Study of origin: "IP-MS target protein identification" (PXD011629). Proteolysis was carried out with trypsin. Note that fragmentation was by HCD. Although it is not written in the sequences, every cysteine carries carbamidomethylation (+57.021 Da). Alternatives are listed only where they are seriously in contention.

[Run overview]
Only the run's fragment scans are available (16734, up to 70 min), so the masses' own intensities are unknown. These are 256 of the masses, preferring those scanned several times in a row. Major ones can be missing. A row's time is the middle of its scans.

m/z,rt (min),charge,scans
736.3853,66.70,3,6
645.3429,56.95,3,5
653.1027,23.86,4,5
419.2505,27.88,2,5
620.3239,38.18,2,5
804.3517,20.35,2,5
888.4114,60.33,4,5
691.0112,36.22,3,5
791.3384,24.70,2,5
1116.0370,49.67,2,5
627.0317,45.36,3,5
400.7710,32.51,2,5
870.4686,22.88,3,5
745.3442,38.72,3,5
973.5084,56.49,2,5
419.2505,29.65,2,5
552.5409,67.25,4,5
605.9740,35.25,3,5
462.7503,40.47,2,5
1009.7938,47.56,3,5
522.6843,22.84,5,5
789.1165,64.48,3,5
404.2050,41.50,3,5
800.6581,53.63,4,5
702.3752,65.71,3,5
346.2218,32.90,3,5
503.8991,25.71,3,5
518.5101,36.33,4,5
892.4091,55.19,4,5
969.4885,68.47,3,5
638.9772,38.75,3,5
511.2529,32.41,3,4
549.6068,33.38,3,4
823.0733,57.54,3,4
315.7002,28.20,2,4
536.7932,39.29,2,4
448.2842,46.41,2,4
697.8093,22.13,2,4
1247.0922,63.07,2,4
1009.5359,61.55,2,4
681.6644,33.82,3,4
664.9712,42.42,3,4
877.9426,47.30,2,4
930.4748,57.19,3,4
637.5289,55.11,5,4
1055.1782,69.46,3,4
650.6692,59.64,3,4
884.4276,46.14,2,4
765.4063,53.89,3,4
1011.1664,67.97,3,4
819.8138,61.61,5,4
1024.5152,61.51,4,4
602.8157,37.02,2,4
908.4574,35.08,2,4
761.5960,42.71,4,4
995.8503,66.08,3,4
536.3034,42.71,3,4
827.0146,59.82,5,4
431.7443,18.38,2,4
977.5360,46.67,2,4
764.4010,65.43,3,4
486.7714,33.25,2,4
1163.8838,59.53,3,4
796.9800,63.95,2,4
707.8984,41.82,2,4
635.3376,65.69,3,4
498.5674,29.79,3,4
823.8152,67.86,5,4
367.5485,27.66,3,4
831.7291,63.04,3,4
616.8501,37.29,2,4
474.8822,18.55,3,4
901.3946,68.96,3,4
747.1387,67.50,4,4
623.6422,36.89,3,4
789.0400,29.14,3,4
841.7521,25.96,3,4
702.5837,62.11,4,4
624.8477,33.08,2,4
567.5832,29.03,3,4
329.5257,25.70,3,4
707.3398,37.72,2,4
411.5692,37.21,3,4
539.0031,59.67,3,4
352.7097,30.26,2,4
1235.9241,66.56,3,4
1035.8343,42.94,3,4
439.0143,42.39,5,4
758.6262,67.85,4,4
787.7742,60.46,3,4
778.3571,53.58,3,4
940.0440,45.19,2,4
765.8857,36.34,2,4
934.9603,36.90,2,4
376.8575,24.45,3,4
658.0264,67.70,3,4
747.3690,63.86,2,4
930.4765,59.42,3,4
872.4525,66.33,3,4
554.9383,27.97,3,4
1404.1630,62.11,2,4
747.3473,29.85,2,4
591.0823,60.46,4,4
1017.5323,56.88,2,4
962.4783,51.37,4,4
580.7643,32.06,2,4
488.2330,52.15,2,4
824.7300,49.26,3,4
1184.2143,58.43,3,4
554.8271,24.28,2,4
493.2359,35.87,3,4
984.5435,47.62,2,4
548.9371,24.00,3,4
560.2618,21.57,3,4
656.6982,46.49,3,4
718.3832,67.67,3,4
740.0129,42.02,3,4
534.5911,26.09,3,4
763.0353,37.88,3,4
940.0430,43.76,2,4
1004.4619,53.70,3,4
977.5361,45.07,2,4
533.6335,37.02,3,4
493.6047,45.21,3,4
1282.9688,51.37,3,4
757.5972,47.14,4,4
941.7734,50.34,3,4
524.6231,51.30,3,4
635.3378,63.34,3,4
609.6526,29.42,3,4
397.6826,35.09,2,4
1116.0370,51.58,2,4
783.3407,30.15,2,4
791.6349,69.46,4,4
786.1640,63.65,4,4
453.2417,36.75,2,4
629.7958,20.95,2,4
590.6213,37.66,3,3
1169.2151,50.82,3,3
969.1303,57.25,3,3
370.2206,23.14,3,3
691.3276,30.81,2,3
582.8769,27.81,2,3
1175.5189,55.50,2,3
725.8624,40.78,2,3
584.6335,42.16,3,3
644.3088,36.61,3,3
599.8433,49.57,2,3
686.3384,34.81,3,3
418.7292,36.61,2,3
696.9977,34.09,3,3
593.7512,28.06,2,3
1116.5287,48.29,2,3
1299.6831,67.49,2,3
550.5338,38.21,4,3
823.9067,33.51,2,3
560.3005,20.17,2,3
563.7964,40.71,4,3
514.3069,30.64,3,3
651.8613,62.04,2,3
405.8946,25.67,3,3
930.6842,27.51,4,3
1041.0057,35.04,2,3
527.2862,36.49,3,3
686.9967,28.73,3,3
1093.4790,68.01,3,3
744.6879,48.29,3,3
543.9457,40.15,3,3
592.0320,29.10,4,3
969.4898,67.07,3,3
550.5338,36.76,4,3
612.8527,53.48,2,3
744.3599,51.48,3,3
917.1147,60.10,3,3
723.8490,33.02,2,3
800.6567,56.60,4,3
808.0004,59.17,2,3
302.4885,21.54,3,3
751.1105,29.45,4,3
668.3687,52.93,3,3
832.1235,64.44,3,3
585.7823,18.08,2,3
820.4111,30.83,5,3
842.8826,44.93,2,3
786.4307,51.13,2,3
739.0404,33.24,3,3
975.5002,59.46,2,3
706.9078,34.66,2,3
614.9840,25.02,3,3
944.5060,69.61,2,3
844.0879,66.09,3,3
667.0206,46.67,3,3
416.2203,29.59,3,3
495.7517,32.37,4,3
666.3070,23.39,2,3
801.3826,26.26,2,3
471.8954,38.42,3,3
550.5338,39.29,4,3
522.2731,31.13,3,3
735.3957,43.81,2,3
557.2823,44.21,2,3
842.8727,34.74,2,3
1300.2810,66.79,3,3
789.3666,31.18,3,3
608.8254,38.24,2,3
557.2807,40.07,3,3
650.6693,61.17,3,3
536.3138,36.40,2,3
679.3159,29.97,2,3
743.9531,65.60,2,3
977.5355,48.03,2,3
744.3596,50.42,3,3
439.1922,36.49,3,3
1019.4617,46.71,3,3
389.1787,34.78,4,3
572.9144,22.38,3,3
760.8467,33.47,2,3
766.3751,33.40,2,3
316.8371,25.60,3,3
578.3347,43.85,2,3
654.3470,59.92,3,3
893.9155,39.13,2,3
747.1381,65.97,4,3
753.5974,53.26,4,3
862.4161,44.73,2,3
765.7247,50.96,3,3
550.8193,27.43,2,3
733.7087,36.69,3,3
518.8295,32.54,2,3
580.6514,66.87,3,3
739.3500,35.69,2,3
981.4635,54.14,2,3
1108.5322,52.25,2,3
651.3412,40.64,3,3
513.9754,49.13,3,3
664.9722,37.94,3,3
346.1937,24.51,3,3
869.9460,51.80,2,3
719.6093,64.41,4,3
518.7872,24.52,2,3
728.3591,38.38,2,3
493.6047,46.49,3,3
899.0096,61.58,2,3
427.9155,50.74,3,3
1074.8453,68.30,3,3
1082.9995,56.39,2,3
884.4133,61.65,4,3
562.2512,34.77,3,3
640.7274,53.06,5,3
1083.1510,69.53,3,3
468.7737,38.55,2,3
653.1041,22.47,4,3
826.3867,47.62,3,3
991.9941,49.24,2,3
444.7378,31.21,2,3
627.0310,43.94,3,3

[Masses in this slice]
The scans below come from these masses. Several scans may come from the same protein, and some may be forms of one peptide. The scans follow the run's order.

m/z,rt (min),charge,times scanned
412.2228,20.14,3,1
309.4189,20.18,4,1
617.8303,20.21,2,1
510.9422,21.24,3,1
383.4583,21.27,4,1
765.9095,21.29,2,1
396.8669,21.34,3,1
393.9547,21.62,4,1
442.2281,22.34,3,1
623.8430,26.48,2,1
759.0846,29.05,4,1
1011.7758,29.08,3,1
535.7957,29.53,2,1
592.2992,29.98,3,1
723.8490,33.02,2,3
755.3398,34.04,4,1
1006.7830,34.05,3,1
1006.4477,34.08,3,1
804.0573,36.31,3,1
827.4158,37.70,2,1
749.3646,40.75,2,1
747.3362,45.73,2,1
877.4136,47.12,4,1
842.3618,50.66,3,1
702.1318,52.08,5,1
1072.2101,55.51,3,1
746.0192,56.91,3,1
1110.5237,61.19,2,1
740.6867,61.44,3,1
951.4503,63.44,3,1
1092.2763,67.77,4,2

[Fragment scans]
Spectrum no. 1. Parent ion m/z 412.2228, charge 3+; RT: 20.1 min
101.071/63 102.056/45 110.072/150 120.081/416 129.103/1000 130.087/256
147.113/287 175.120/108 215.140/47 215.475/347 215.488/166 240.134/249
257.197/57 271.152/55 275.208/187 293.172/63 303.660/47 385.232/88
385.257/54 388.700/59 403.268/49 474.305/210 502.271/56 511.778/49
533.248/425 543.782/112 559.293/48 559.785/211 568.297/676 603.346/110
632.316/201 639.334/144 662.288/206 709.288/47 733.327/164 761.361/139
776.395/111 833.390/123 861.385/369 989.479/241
Top candidate: VNRFDEAQKK [99%]
Source protein: GPALPP motifs-containing protein 1 (GPALPP1, Q8IXQ4, Homo sapiens)
What each peak is:
immonium Q	101.071
immonium E	102.056
immonium F	120.081
y1-H2O+	129.103
y1-NH3+	130.087
y1+	147.113
y2-H2O+	257.197
y2+	275.208
y5-H2O++	293.172
y3-H2O+	385.257
y3+	403.268
y4+	474.305
y8-H2O++	502.271
internal NRFD	533.248
y9-H2O++	559.293
y9-NH3++	559.785
y9++	568.297
y5+	603.346
b5+	632.316
b6+	761.361

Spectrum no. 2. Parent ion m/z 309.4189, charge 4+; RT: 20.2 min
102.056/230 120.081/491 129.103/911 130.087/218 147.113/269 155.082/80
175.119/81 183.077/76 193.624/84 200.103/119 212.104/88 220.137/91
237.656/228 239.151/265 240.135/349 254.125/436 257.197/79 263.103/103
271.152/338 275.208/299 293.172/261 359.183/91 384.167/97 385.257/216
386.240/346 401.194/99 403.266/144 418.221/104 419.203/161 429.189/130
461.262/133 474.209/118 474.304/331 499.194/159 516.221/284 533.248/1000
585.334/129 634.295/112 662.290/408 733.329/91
Same neutral mass as scan 1, at another charge and at about the same time. The peaks in common include scan 1's y1+, y2+, y3+ and y4+.
Top candidate: VNRFDEAQKK [90%]
Source protein: GPALPP motifs-containing protein 1 (GPALPP1, Q8IXQ4, Homo sapiens)
What each peak is:
immonium E	102.056
immonium F	120.081
y1-H2O+	129.103
y1-NH3+	130.087
y1+	147.113
y3-NH3++	193.624
y4++	237.656
y2-H2O+	257.197
y2+	275.208
y5-H2O++	293.172
y3-H2O+	385.257
y3-NH3+	386.240
y3+	403.266
internal NRF	418.221
internal RFD	419.203
y4+	474.304
internal NRFD	533.248
y5-H2O+	585.334

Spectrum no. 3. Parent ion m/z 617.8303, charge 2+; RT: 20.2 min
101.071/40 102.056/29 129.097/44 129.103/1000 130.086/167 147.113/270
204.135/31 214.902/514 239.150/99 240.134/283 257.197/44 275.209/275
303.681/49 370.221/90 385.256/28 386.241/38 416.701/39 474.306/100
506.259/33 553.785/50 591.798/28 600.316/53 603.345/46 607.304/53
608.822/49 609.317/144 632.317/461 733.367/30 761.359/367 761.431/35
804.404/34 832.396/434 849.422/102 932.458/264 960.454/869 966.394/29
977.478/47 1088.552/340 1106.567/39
The same neutral mass as scan 2, in a different charge state and at about the same time. The peaks in common include scan 2's y1+, y2+ and y4+.
Top candidate: VNRFDEAQKK [99%]
Source protein: GPALPP motifs-containing protein 1 (GPALPP1, Q8IXQ4, Homo sapiens)
What each peak is:
immonium Q	101.071
immonium E	102.056
y1-H2O+	129.103
y1-NH3+	130.086
y1+	147.113
y2-H2O+	257.197
y2+	275.209
b3+	370.221
y3-H2O+	385.256
y3-NH3+	386.241
b7++	416.701
y4+	474.306
y5+	603.345
precursor-H2O++	608.822
precursor-NH3++	609.317
b5+	632.317
a6+	733.367
b6+	761.359
a7+	804.404
b7+	832.396
a8+	932.458
b8+	960.454
b9+	1088.552

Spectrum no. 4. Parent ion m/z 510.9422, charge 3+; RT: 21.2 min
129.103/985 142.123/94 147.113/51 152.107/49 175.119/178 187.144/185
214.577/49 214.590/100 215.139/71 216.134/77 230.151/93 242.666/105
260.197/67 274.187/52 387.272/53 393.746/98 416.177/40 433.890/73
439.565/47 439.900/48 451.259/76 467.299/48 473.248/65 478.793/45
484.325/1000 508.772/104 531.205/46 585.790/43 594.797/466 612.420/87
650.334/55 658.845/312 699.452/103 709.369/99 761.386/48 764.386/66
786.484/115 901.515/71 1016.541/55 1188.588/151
Top candidate: LTKGDDDSSKPIVR [99%]
Source protein: GPALPP motifs-containing protein 1 (GPALPP1, Q8IXQ4, Homo sapiens)
What each peak is:
y1+	175.119
a2+	187.144
b2+	215.139
internal SK	216.134
internal TK	230.151
y4++	242.666
y2+	274.187
y3+	387.272
y7++	393.746
internal KGDD	416.177
y12+++	439.565
y12+++ 13C	439.900
y8++	451.259
y4-NH3+	467.299
y13+++	473.248
y4+	484.325
y9++	508.772
y11-H2O++	585.790
y11++	594.797
y5+	612.420
y12-NH3++	650.334
y12++	658.845
y6+	699.452
y13++	709.369
y7+	786.484
y8+	901.515
y9+	1016.541
y11+	1188.588

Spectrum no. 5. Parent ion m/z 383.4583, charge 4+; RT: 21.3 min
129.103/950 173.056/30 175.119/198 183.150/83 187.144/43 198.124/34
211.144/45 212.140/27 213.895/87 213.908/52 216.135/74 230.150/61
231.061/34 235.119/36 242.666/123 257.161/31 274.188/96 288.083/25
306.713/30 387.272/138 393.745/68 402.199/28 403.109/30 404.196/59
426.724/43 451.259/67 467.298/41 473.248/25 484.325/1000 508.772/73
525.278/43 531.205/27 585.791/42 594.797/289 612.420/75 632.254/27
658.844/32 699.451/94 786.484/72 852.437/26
Same neutral mass as scan 4, in a different charge state and at about the same time. Recurring here: scan 4's y6+, y7+, y7++, y8++, y9++, y11++, y12++ and y13+++.
Top candidate: LTKGDDDSSKPIVR [99%]
Source protein: GPALPP motifs-containing protein 1 (GPALPP1, Q8IXQ4, Homo sapiens)
What each peak is:
internal GD	173.056
y1+	175.119
internal PI-CO	183.150
a2+	187.144
internal SK-H2O	198.124
internal PI	211.144
internal TK-H2O	212.140
internal SK	216.135
internal TK	230.150
internal DD	231.061
y4++	242.666
y2-NH3+	257.161
y2+	274.188
internal GDD	288.083
y5++	306.713
y3+	387.272
y7++	393.745
internal TKGD	402.199
internal GDDD	403.109
y8++	451.259
y4-NH3+	467.298
y13+++	473.248
y4+	484.325
y9++	508.772
y11-H2O++	585.791
y11++	594.797
y5+	612.420
y12++	658.844
y6+	699.451
y7+	786.484

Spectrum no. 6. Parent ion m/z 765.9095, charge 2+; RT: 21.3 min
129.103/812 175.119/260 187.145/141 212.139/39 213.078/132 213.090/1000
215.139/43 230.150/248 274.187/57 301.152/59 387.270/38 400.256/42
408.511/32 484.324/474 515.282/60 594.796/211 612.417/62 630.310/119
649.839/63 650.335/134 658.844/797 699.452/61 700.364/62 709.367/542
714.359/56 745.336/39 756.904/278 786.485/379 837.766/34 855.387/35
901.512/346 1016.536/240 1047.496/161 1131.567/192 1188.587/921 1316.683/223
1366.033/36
Same neutral mass as scan 4, in a different charge state and at about the same time. The peaks in common include scan 4's y6+, y7+, y8+, y9+, y11+, y11++, y12++ and y13++.
Top candidate: LTKGDDDSSKPIVR [99%]
Source protein: GPALPP motifs-containing protein 1 (GPALPP1, Q8IXQ4, Homo sapiens)
What each peak is:
y1+	175.119
a2+	187.145
internal TK-H2O	212.139
b2+	215.139
internal TK	230.150
y2+	274.187
internal KGD	301.152
y3+	387.270
b4+	400.256
y4+	484.324
b5+	515.282
y11++	594.796
y5+	612.417
b6+	630.310
y12-H2O++	649.839
y12-NH3++	650.335
y12++	658.844
y6+	699.452
y13-H2O++	700.364
y13++	709.367
b7+	745.336
precursor-H2O++	756.904
y7+	786.485
y8+	901.512
y9+	1016.536
b10+	1047.496
y10+	1131.567
y11+	1188.587
y12+	1316.683

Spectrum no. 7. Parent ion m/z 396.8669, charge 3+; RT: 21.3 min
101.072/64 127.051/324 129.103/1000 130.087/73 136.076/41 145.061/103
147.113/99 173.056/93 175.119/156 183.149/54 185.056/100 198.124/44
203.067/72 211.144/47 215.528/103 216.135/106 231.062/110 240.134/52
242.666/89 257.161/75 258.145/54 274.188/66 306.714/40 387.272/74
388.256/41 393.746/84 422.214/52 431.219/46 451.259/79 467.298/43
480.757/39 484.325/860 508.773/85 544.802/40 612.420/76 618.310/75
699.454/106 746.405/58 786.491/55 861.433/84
Relative to scan 5, the neutral mass is about 342.23 Da lighter. Recurring here: scan 5's y4++, y5+, y5++, y6+, y7+, y7++, y8++ and y9++.
Top candidate: GDDDSSKPIVR [99%]
Source protein: GPALPP motifs-containing protein 1 (GPALPP1, Q8IXQ4, Homo sapiens)
What each peak is:
a2+	145.061
b2+	173.056
y1+	175.119
internal PI-CO	183.149
internal DS-H2O	185.056
internal SK-H2O	198.124
internal DS	203.067
internal PI	211.144
internal SK	216.135
internal DD	231.062
y4++	242.666
y2-NH3+	257.161
y2+	274.188
y5++	306.714
y3+	387.272
y7++	393.746
y8++	451.259
y4-NH3+	467.298
y4+	484.325
y9++	508.773
y5+	612.420
y6+	699.454
y7+	786.491

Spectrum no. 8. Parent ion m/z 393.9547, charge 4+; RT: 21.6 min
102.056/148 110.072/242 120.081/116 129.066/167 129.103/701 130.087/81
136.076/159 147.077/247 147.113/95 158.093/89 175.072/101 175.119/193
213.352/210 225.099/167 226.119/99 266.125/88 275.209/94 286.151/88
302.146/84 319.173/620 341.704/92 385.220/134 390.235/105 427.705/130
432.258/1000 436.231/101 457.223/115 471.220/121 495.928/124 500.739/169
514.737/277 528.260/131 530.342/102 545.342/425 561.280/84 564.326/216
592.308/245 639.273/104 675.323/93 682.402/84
Top candidate: SSSKKDEEHILSGR [99%]
Source protein: GPALPP motifs-containing protein 1 (GPALPP1, Q8IXQ4, Homo sapiens)
What each peak is:
immonium E	102.056
immonium H	110.072
a2+	147.077
y1-NH3+	158.093
b2+	175.072
y1+	175.119
y3-NH3+	302.146
y3+	319.173
y6++	341.704
y4+	432.258
y13+++	495.928
b9++	514.737
y9++	528.260
y5+	545.342
y10++	592.308
y6+	682.402

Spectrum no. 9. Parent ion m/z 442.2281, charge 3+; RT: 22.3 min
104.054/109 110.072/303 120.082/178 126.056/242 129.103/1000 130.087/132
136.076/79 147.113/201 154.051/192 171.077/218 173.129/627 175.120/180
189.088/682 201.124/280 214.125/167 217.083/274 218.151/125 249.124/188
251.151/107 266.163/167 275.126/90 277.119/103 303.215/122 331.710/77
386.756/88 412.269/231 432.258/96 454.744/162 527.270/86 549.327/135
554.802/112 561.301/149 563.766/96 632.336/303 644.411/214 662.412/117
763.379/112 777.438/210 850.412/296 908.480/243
Top candidate: SESLMDIHHKK [99%]
Source protein: GPALPP motifs-containing protein 1 (GPALPP1, Q8IXQ4, Homo sapiens)
What each peak is:
immonium M	104.054
immonium H	110.072
y1-H2O+	129.103
y1-NH3+	130.087
y1+	147.113
a2+	189.088
b2+	217.083
y5++	331.710
y3+	412.269
y7++	454.744
y4+	549.327
y9++	554.802
y5+	662.412
y6+	777.438
y7+	908.480

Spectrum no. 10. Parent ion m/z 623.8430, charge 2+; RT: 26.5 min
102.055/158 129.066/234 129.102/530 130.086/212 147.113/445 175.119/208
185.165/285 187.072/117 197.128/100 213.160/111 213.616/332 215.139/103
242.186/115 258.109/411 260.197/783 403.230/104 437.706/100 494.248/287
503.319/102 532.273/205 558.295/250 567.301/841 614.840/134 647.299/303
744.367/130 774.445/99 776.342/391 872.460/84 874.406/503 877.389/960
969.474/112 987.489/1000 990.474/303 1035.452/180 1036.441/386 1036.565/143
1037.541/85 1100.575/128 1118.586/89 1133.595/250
Top candidate: IPFDRDKDLK [99%]
Source protein: GPALPP motifs-containing protein 1 (GPALPP1, Q8IXQ4, Homo sapiens)
What each peak is:
y1-H2O+	129.102
y1-NH3+	130.086
y1+	147.113
y2-H2O+	242.186
y2+	260.197
b8++	494.248
y4+	503.319
y9-H2O++	558.295
y9++	567.301
precursor-H2O++	614.840
b6+	744.367
y6+	774.445
b7+	872.460
b8-H2O+	969.474
b8+	987.489
b9+	1100.575
y9+	1133.595

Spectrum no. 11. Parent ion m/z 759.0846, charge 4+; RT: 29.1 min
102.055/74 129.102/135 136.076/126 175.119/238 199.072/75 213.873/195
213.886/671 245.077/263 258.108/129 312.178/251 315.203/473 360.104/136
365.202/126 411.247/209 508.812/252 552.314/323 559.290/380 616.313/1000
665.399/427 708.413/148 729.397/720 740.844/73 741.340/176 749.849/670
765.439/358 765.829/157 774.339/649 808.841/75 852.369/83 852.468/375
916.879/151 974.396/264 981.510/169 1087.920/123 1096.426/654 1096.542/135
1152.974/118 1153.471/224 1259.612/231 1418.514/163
Top candidate: SDKGRDDPGQQETDSSEDEDIIGPM(+15.99)PAK [90%]
Source protein: GPALPP motifs-containing protein 1 (GPALPP1, Q8IXQ4, Homo sapiens)
What each peak is:
immonium E	102.055
y1-H2O+	129.102
internal ED	245.077
y3+	315.203
internal DED	360.104
y7++	365.202
y6-CH4SO+	552.314
y5+	559.290
y6+	616.313
y7-CH4SO+	665.399
y7+	729.397
b7+	774.339
b15++	808.841
b16++	852.369
b17++	916.879
b18++	974.396
b20-NH3++	1087.920
b20++	1096.426
b21++	1152.974
b21++ 13C	1153.471
Probably co-isolated: QEYDESGPSIVHR, charge 2, m/z 758.85; its peaks: y1+ 175.119, b2+ 258.108, y2+ 312.178, y3+ 411.247, y6+ 708.413, y7+ 765.439, y8+ 852.468, y9+ 981.510, y10+ 1096.542

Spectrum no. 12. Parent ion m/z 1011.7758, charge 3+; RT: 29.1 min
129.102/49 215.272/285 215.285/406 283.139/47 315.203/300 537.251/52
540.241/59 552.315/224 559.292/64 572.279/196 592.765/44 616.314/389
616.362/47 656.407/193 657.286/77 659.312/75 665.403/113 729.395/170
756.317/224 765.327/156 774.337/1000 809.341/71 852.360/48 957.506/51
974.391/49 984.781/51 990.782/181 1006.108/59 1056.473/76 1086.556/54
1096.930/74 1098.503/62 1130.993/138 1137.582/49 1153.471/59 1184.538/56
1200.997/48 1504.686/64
Same neutral mass as scan 11, in a different charge state and at about the same time. Shared peaks include that scan's b7+, b16++, b18++, y3+, y5+, y6+ and y7+.
Top candidate: SDKGRDDPGQQETDSSEDEDIIGPM(+15.99)PAK [90%]
Source protein: GPALPP motifs-containing protein 1 (GPALPP1, Q8IXQ4, Homo sapiens)
What each peak is:
y1-H2O+	129.102
internal PGQ	283.139
y3+	315.203
internal PGQQE	540.241
y6-CH4SO+	552.315
y5+	559.292
b11++	592.765
y6+	616.314
b12++	657.286
b6+	659.312
y7-CH4SO+	665.403
y7+	729.395
b14++	765.327
b7+	774.337
b16++	852.360
y9+	957.506
b18++	974.391
precursor-NH3+++	1006.108
b10+	1056.473
y10+	1086.556
y11-CH4SO+	1137.582
b11+	1184.538
b22-NH3++	1200.997
y14+	1504.686

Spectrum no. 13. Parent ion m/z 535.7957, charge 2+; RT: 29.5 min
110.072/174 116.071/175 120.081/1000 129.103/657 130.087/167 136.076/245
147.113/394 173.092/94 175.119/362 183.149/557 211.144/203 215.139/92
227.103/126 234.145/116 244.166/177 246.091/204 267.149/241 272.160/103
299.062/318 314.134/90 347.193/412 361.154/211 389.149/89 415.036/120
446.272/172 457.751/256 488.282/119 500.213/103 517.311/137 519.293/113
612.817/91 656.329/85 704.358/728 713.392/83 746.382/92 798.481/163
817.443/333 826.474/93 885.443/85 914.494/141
Top candidate: GVPLSEAGNVK [99%]
Source protein: WASP homolog-associated protein with actin, membranes and microtubules (WHAMM, Q8TF30, Homo sapiens)
What each peak is:
a2+	129.103
y1-NH3+	130.087
y1+	147.113
y9++	457.751
y5+	488.282
y7+	704.358
y8+	817.443
y9+	914.494

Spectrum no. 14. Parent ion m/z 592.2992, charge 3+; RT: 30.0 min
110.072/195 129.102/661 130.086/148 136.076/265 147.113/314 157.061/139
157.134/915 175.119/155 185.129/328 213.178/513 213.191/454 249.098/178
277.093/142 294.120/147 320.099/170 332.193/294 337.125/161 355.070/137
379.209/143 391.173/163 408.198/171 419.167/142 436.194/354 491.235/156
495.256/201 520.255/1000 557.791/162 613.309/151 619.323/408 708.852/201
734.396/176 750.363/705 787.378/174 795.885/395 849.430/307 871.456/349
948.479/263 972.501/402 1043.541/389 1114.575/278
Top candidate: ALSSSSQAATHQNLGFR [99%]
Source protein: WASP homolog-associated protein with actin, membranes and microtubules (WHAMM, Q8TF30, Homo sapiens)
What each peak is:
immonium H	110.072
a2+	157.134
y1+	175.119
b2+	185.129
y3+	379.209
y10++	557.791
y11-NH3++	613.309
y13++	708.852
y6+	734.396
y15-NH3++	787.378
y15++	795.885
y7+	871.456
y8+	972.501
y9+	1043.541
y10+	1114.575

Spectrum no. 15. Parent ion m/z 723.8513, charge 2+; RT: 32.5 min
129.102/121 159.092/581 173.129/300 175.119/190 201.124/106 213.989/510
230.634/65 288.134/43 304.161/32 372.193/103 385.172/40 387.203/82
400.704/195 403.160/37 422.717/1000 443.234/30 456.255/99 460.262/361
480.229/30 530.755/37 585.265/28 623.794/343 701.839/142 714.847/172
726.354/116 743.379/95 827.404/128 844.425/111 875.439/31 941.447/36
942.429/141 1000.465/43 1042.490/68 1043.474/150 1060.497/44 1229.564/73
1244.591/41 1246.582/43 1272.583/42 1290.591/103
Top candidate: SIWTDTPADRER [99%]
Source protein: GPALPP motifs-containing protein 1 (GPALPP1, Q8IXQ4, Homo sapiens)
What each peak is:
immonium W	159.092
a2+	173.129
y1+	175.119
b2+	201.124
internal WT	288.134
y2+	304.161
y6++	372.193
internal DTPA	385.172
b3+	387.203
internal WTD	403.160
y7++	422.717
y3-NH3+	443.234
y3+	460.262
y8++	480.229
y9++	530.755
b5-H2O+	585.265
y10++	623.794
precursor-H2O++	714.847
y6-NH3+	726.354
y6+	743.379
y7-NH3+	827.404
y7+	844.425
y8-H2O+	941.447
y8-NH3+	942.429
y9-H2O+	1042.490
y9-NH3+	1043.474
y9+	1060.497
y10-NH3+	1229.564
a11+	1244.591
y10+	1246.582
b11+	1272.583

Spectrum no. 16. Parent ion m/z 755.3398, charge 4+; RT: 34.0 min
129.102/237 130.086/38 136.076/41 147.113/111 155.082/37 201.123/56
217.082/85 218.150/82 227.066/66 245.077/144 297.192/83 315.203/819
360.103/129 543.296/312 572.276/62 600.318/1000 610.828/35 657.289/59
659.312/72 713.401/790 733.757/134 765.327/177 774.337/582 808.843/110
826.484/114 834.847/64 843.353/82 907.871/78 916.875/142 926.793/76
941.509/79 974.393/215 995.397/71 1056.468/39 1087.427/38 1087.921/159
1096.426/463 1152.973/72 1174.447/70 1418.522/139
Top candidate: SDKGRDDPGQQETDSSEDEDIIGPMPAK isolated at M+1 [99%]
Source protein: GPALPP motifs-containing protein 1 (GPALPP1, Q8IXQ4, Homo sapiens)
What each peak is:
y1-H2O+	129.102
y1-NH3+	130.086
y1+	147.113
internal PG	155.082
y2-NH3+	201.123
internal TD	217.082
y2+	218.150
internal ED-H2O	227.066
internal ED	245.077
y3-H2O+	297.192
y3+	315.203
internal DED	360.103
y5+	543.296
y6+	600.318
b12++	657.289
b6+	659.312
y7+	713.401
b14++	765.327
b7+	774.337
b15++	808.843
y8+	826.484
b16-H2O++	843.353
b17-H2O++	907.871
b17++	916.875
y9+	941.509
b18++	974.393
b10+	1056.468
b20-H2O++	1087.427
b20-NH3++	1087.921
b20++	1096.426
b21++	1152.973

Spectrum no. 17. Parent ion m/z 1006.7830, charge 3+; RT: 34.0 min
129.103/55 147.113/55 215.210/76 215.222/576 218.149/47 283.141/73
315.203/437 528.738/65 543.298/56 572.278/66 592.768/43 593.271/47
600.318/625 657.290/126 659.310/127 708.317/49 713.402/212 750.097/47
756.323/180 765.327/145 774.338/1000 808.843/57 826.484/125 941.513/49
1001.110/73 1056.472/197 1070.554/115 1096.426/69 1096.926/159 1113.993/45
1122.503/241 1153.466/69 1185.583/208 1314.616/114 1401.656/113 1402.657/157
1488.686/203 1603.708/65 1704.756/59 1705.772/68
Top candidate: SDKGRDDPGQQETDSSEDEDIIGPMPAK isolated at M+1 [99%]
Source protein: GPALPP motifs-containing protein 1 (GPALPP1, Q8IXQ4, Homo sapiens)
What each peak is:
y1-H2O+	129.103
y1+	147.113
y2+	218.149
internal PGQ	283.141
y3+	315.203
b10++	528.738
y5+	543.298
b11++	592.768
b11++ 13C	593.271
y6+	600.318
b12++	657.290
b6+	659.310
y7+	713.402
b7-H2O+	756.323
b14++	765.327
b7+	774.338
b15++	808.843
y8+	826.484
y9+	941.513
b10+	1056.472
y10+	1070.554
b20++	1096.426
b20++ 13C	1096.926
y21-NH3++	1113.993
y21++	1122.503
y11+	1185.583
y12+	1314.616
y13+	1401.656
y13+ 13C	1402.657
y14+	1488.686
y15+	1603.708
y16+	1704.756
y16+ 13C	1705.772

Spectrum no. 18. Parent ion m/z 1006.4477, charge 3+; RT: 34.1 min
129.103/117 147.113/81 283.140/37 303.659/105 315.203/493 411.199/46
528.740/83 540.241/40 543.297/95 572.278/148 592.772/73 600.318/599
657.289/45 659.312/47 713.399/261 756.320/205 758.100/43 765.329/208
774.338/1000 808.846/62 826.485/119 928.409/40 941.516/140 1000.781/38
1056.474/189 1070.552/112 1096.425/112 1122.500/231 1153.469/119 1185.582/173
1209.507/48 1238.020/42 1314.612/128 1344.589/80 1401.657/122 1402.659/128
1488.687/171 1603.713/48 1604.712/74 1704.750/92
Against scan 12, the neutral mass is about 15.98 Da lighter. Recurring here: that scan's b6+, b7+, b10+, b11++, b12++, b14++ and y3+. Moved by the same mass: that scan's y5+ to 543.297, y6+ to 600.318, y7+ to 713.399, y9+ to 941.516, y10+ to 1070.552.
Top candidate: SDKGRDDPGQQETDSSEDEDIIGPMPAK [99%]
Source protein: GPALPP motifs-containing protein 1 (GPALPP1, Q8IXQ4, Homo sapiens)
What each peak is:
y1-H2O+	129.103
y1+	147.113
internal PGQ	283.140
y3+	315.203
internal PGQQ	411.199
b10++	528.740
internal PGQQE	540.241
y5+	543.297
b11++	592.772
y6+	600.318
b12++	657.289
b6+	659.312
y7+	713.399
b7-H2O+	756.320
b14++	765.329
b7+	774.338
b15++	808.846
y8+	826.485
b9+	928.409
y9+	941.516
precursor-NH3+++	1000.781
b10+	1056.474
y10+	1070.552
b20++	1096.425
y21++	1122.500
y11+	1185.582
b22++	1209.507
b23++	1238.020
y12+	1314.612
y13+	1401.657
y13+ 13C	1402.659
y14+	1488.687
y15+	1603.713
y15+ 13C	1604.712
y16+	1704.750

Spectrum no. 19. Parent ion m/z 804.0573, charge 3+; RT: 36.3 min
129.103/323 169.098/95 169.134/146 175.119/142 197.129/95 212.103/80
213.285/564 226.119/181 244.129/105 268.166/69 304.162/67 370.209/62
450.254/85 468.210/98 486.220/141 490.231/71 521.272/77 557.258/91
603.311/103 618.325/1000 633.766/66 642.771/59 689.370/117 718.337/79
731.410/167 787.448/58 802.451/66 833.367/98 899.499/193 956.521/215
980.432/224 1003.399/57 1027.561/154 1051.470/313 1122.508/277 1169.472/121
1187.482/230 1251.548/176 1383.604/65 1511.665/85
Top candidate: GTAEDEERDPSPVAGPALPPNYK [90%]
Source protein: GPALPP motifs-containing protein 1 (GPALPP1, Q8IXQ4, Homo sapiens)
What each peak is:
y1-H2O+	129.103
internal PA	169.098
internal PV-CO	169.134
internal PV	197.129
b3-H2O+	212.103
internal AGP	226.119
internal PVA	268.166
y8++	450.254
y4+	521.272
y5+	618.325
b12-H2O++	633.766
b12++	642.771
y6+	731.410
y7+	802.451
y8+	899.499
y9+	956.521
b9+	1003.399
y10+	1027.561
b11-H2O+	1169.472
b11+	1187.482
b13+	1383.604
b15+	1511.665

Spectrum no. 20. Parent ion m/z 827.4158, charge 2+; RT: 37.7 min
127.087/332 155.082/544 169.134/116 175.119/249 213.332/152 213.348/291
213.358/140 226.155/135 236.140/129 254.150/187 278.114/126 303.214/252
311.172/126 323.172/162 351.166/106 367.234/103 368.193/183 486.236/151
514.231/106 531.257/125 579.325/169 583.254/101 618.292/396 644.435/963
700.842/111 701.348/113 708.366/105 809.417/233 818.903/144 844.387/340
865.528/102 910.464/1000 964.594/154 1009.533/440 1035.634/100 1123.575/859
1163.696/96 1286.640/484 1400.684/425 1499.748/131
Top candidate: GPVNYNVTTEFEKR [99%]
Source protein: GPALPP motifs-containing protein 1 (GPALPP1, Q8IXQ4, Homo sapiens)
What each peak is:
a2+	127.087
b2+	155.082
y1+	175.119
a3+	226.155
b3-H2O+	236.140
b3+	254.150
internal NY	278.114
y2+	303.214
internal PVN	311.172
b4-NH3+	351.166
b4+	368.193
b5-NH3+	514.231
b5+	531.257
y4+	579.325
y11++	700.842
y11++ 13C	701.348
y5+	708.366
y6+	809.417
precursor-NH3++	818.903
y7+	910.464
y8+	1009.533
y9+	1123.575
y10+	1286.640
y11+	1400.684
y12+	1499.748

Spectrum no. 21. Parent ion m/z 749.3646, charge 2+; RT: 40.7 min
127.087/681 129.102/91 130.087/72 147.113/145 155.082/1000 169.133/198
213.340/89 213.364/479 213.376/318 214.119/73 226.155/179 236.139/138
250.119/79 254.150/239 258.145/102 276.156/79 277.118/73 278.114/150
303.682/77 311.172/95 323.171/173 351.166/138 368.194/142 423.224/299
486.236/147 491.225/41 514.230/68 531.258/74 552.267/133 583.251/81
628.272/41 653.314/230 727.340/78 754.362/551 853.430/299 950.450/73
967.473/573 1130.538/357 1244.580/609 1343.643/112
Relative to scan 20, this peptide measures about 156.10 Da lighter. Recurring here: that scan's b2+, b3+, b4+ and b5+. Shifted by that mass: that scan's y2+ to 147.113 (y1+ here), y4+ to 423.224 (y3+ here), y5+ to 552.267 (y4+ here), y6+ to 653.314 (y5+ here), y7+ to 754.362 (y6+ here).
Top candidate: GPVNYNVTTEFEK [99%]
Source protein: GPALPP motifs-containing protein 1 (GPALPP1, Q8IXQ4, Homo sapiens)
What each peak is:
a2+	127.087
y1-H2O+	129.102
y1-NH3+	130.087
y1+	147.113
b2+	155.082
internal VN	214.119
a3+	226.155
b3-H2O+	236.139
internal NY-CO	250.119
b3+	254.150
y2-H2O+	258.145
y2+	276.156
internal EF	277.118
internal NY	278.114
internal PVN	311.172
b4-NH3+	351.166
b4+	368.194
y3+	423.224
internal VNYN	491.225
b5-NH3+	514.230
b5+	531.258
y4+	552.267
b6-NH3+	628.272
y5+	653.314
b7-NH3+	727.340
y6+	754.362
y7+	853.430
y8-NH3+	950.450
y8+	967.473
y9+	1130.538
y10+	1244.580
y11+	1343.643

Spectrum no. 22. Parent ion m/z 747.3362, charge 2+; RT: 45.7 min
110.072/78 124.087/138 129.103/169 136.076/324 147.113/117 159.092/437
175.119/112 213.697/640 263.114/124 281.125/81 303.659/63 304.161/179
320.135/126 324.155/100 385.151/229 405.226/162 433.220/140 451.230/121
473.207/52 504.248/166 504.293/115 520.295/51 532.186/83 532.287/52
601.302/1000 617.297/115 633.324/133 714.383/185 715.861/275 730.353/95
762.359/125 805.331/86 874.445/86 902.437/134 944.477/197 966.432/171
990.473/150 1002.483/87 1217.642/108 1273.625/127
Top candidate: ESWM(+15.99)TELPPEMK [90%]
Source protein: GPALPP motifs-containing protein 1 (GPALPP1, Q8IXQ4, Homo sapiens)
What each peak is:
y1-H2O+	129.103
y1+	147.113
immonium W	159.092
internal PPE	324.155
b3-H2O+	385.151
y4+	504.248
b4-H2O+	532.186
y5+	601.302
y6+	714.383
y8+	944.477
Probably co-isolated: FRM(+15.99)ESGIEPSVDLETLDER, charge 3, m/z 747.02; its peaks: y1+ 175.119, y2+ 304.161, y5+ 633.324, y6+ 762.359, b8+ 966.432, y8+ 990.473, y11+ 1273.625

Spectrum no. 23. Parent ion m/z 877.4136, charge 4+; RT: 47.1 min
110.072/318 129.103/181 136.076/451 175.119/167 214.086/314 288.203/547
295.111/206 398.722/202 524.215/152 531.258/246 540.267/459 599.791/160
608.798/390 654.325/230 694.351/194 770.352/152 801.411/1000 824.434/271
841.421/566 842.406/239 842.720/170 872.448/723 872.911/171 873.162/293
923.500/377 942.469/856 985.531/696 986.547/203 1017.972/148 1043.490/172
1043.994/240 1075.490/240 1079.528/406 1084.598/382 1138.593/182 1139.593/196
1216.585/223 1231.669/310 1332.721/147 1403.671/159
Top candidate: not identified

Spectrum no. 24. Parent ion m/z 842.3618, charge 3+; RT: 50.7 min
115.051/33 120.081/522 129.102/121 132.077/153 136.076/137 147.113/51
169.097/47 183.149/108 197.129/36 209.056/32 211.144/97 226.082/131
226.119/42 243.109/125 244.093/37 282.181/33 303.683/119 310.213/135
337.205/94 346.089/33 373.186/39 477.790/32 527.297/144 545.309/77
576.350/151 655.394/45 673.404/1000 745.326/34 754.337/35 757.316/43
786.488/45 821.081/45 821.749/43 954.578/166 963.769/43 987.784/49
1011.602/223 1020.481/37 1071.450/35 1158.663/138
Top candidate: NQDDDDDDDDGFFGPALPPGFKK [90%]
Source protein: GPALPP motifs-containing protein 1 (GPALPP1, Q8IXQ4, Homo sapiens)
What each peak is:
immonium F	120.081
y1-H2O+	129.102
y1+	147.113
internal PA	169.097
internal LP-CO	183.149
internal LP	211.144
b2-NH3+	226.082
internal GPA	226.119
b2+	243.109
internal QD	244.093
internal PAL	282.181
y6++	337.205
internal DDD	346.089
internal FGPA	373.186
y9++	477.790
internal PPGFK	527.297
y5+	576.350
y6+	673.404
y7+	786.488
y9+	954.578
y10+	1011.602
y11+	1158.663

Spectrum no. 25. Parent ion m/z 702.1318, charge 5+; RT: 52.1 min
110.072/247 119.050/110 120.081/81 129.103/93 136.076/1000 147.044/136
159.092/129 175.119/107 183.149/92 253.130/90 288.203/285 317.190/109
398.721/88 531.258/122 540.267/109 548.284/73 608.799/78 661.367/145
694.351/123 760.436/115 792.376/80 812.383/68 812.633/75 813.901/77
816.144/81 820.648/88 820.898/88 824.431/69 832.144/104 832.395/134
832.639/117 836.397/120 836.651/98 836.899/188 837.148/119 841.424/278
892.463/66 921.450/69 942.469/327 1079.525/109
Top candidate: no reliable match

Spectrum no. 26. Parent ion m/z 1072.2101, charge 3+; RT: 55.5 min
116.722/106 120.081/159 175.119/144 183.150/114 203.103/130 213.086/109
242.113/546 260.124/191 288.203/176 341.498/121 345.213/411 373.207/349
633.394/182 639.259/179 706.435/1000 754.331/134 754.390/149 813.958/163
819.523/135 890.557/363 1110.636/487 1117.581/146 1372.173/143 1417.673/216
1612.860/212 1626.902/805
Top candidate: not identified

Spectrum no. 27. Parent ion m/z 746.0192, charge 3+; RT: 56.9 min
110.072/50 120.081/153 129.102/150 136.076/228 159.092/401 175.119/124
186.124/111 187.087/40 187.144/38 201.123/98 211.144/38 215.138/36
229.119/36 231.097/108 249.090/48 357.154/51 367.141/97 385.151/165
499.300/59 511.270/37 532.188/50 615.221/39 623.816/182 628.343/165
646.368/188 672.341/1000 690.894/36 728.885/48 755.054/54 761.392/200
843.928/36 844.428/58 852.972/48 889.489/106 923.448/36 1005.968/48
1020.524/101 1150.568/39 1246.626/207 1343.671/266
Compared with scan 22, this peptide measures about 742.38 Da heavier. Shifted by that mass: that scan's y1+ to 889.489 (y8+ here), y4+ to 1246.626 (y11+ here), y5+ to 1343.671 (y12+ here).
Top candidate: ESWM(+15.99)TELPPEMKDFGLGPR [99%]
Source protein: GPALPP motifs-containing protein 1 (GPALPP1, Q8IXQ4, Homo sapiens)
What each peak is:
immonium F	120.081
immonium W	159.092
y1+	175.119
internal LP	211.144
internal TE	231.097
internal M(+15.99)T	249.090
b3-H2O+	385.151
y5+	499.300
b4-H2O+	532.188
y11++	623.816
y6+	646.368
y12++	672.341
y13++	728.885
y7+	761.392
y15++	843.928
y15++ 13C	844.428
y8+	889.489
y9+	1020.524
y11+	1246.626
y12+	1343.671

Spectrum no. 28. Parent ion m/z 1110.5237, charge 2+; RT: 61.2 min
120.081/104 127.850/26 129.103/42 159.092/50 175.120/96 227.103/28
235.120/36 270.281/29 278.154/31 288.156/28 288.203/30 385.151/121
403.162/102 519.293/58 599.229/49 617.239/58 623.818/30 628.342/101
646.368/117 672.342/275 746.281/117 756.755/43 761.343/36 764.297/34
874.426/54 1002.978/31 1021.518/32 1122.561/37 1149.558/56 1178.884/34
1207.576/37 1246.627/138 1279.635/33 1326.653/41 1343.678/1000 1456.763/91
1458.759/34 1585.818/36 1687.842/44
Relative to scan 27, the neutral mass is about 16.00 Da lighter. Recurring here: that scan's y1+, y6+, y11+, y11++, y12+ and y12++.
Top candidate: ESWMTELPPEMKDFGLGPR [90%]
Source protein: GPALPP motifs-containing protein 1 (GPALPP1, Q8IXQ4, Homo sapiens)
What each peak is:
immonium F	120.081
immonium W	159.092
y1+	175.120
internal PE	227.103
b3-H2O+	385.151
b3+	403.162
b5-H2O+	617.239
y11++	623.818
y6+	646.368
y12++	672.342
b6-H2O+	746.281
b6+	764.297
y11+	1246.627
y12-NH3+	1326.653
y12+	1343.678
y13+	1456.763
y14+	1585.818

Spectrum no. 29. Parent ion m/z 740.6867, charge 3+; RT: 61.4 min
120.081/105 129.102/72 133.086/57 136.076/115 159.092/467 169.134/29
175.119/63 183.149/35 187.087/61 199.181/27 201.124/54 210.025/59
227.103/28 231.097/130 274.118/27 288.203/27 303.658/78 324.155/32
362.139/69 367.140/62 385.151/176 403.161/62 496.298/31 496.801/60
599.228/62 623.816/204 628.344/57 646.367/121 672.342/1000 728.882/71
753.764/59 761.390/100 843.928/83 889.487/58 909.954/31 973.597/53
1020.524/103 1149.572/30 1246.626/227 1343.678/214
The same neutral mass as scan 28, in a different charge state and at about the same time. The peaks in common include that scan's b3+, y1+, y6+, y11+, y11++, y12+ and y12++.
Top candidate: ESWMTELPPEMKDFGLGPR [99%]
Source protein: GPALPP motifs-containing protein 1 (GPALPP1, Q8IXQ4, Homo sapiens)
What each peak is:
immonium F	120.081
immonium W	159.092
y1+	175.119
internal PE	227.103
internal TE	231.097
internal SW	274.118
internal PPE	324.155
internal MTE	362.139
b3-H2O+	385.151
b3+	403.161
y11++	623.816
y6+	646.367
y12++	672.342
y13++	728.882
y7+	761.390
y15++	843.928
y8+	889.487
y9+	1020.524
y10+	1149.572
y11+	1246.626
y12+	1343.678

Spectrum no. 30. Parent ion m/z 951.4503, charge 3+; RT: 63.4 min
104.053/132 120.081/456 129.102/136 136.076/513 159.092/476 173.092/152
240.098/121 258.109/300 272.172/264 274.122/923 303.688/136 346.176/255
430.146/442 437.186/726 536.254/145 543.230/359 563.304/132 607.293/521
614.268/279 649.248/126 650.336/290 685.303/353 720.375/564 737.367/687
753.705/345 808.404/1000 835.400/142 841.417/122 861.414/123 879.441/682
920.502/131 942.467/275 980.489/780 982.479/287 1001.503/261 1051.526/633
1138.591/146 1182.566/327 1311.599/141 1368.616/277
Top candidate: EKLCYVALDFEQEM(+15.99)ATVASSSSLEK isolated at M+1 [60%]
Source protein: POTE ankyrin domain family member F (POTEF, A5A3E0, Homo sapiens), if the peptide is right
What each peak is:
immonium M	104.053
immonium F	120.081
y1-H2O+	129.102
immonium Y	136.076
internal LCY	437.186
internal LCYV	536.254
y5+	563.304
y6+	650.336
y7+	737.367
y8+	808.404

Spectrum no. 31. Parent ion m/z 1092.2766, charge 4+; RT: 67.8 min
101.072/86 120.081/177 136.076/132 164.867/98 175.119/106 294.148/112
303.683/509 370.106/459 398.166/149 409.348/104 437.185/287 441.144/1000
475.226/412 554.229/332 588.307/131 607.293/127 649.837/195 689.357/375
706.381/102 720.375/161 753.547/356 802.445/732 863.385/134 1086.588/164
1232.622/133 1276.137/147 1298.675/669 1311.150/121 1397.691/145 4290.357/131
Top candidate: LCYVALDFEQEM(+15.99)ATVASSSSLEKSYELPDGQVITIGNER [90%]
Source protein: POTE ankyrin domain family member F (POTEF, A5A3E0, Homo sapiens)
What each peak is:
immonium Q	101.072
immonium F	120.081
immonium Y	136.076
y1+	175.119
internal PDGQ	398.166
b3+	437.185
y4+	475.226
y5+	588.307
b5+	607.293
y12++	649.837
y6+	689.357
y13++	706.381
b6+	720.375
y7+	802.445
y10+	1086.588
y12+	1298.675

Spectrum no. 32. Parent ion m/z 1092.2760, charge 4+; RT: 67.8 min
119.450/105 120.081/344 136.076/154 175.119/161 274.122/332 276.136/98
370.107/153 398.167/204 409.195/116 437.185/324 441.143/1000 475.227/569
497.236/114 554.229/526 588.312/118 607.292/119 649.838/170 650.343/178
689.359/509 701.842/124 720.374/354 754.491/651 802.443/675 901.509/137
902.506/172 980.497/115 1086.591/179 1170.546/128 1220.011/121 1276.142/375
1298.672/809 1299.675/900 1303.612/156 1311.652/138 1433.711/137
Same precursor as scan 31 and at about the same time. The peaks in common include scan 31's y1+, y4+, y5+, y6+, y7+, y10+, y12+ and y12++.
Top candidate: LCYVALDFEQEM(+15.99)ATVASSSSLEKSYELPDGQVITIGNER [90%]
Source protein: POTE ankyrin domain family member F (POTEF, A5A3E0, Homo sapiens)
What each peak is:
immonium F	120.081
immonium Y	136.076
y1+	175.119
b2+	274.122
internal PDGQ	398.167
a3+	409.195
b3+	437.185
y4+	475.227
internal PDGQV	497.236
y5+	588.312
b5+	607.292
y12++	649.838
y12++ 13C	650.343
y6+	689.359
b6+	720.374
y7+	802.443
y8+	901.509
y10+	1086.591
y12+	1298.672
y12+ 13C	1299.675

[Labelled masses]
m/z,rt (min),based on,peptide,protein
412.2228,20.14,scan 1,VNRFDEAQKK,GPALPP1
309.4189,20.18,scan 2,VNRFDEAQKK,GPALPP1
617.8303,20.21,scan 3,VNRFDEAQKK,GPALPP1
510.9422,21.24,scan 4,LTKGDDDSSKPIVR,GPALPP1
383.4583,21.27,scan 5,LTKGDDDSSKPIVR,GPALPP1
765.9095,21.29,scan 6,LTKGDDDSSKPIVR,GPALPP1
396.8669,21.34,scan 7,GDDDSSKPIVR,GPALPP1
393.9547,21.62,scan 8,SSSKKDEEHILSGR,GPALPP1
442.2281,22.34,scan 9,SESLMDIHHKK,GPALPP1
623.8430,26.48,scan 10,IPFDRDKDLK,GPALPP1
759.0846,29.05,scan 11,SDKGRDDPGQQETDSSEDEDIIGPM(+15.99)PAK,GPALPP1
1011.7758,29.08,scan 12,SDKGRDDPGQQETDSSEDEDIIGPM(+15.99)PAK,GPALPP1
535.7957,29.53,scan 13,GVPLSEAGNVK,WHAMM
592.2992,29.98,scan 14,ALSSSSQAATHQNLGFR,WHAMM
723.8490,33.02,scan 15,SIWTDTPADRER,GPALPP1
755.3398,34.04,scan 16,SDKGRDDPGQQETDSSEDEDIIGPMPAK isolated at M+1,GPALPP1
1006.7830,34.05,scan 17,SDKGRDDPGQQETDSSEDEDIIGPMPAK isolated at M+1,GPALPP1
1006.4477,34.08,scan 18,SDKGRDDPGQQETDSSEDEDIIGPMPAK,GPALPP1
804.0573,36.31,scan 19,GTAEDEERDPSPVAGPALPPNYK,GPALPP1
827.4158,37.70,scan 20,GPVNYNVTTEFEKR,GPALPP1
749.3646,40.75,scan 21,GPVNYNVTTEFEK,GPALPP1
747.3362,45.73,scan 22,ESWM(+15.99)TELPPEMK,GPALPP1
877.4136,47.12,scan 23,not assigned,-
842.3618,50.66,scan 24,NQDDDDDDDDGFFGPALPPGFKK,GPALPP1
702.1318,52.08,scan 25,not assigned,-
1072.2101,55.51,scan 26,not assigned,-
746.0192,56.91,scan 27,ESWM(+15.99)TELPPEMKDFGLGPR,GPALPP1
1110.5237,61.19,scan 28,ESWMTELPPEMKDFGLGPR,GPALPP1
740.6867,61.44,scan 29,ESWMTELPPEMKDFGLGPR,GPALPP1
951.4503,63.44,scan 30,EKLCYVALDFEQEM(+15.99)ATVASSSSLEK isolated at M+1 (uncertain),"POTEF, if the peptide is right"
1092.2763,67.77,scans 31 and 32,LCYVALDFEQEM(+15.99)ATVASSSSLEKSYELPDGQVITIGNER,POTEF

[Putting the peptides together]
- Scans 1, 2, 3, 4, 5, 6, 7, 8, 9, 10, 11, 12, 15, 16, 17, 18, 19, 20, 21, 22, 24, 27, 28 and 29: 14 peptides of GPALPP motifs-containing protein 1 (GPALPP1, Q8IXQ4, Homo sapiens). These scans cover residues 18-40, 79-101, 126-167, 175-207, 221-232, 243-256, 273-283 and 299-318 of its 340 residues.
- Scans 13 and 14: 2 peptides of WASP homolog-associated protein with actin, membranes and microtubules (WHAMM, Q8TF30, Homo sapiens). These scans cover residues 595-605 and 661-677 of its 809 residues.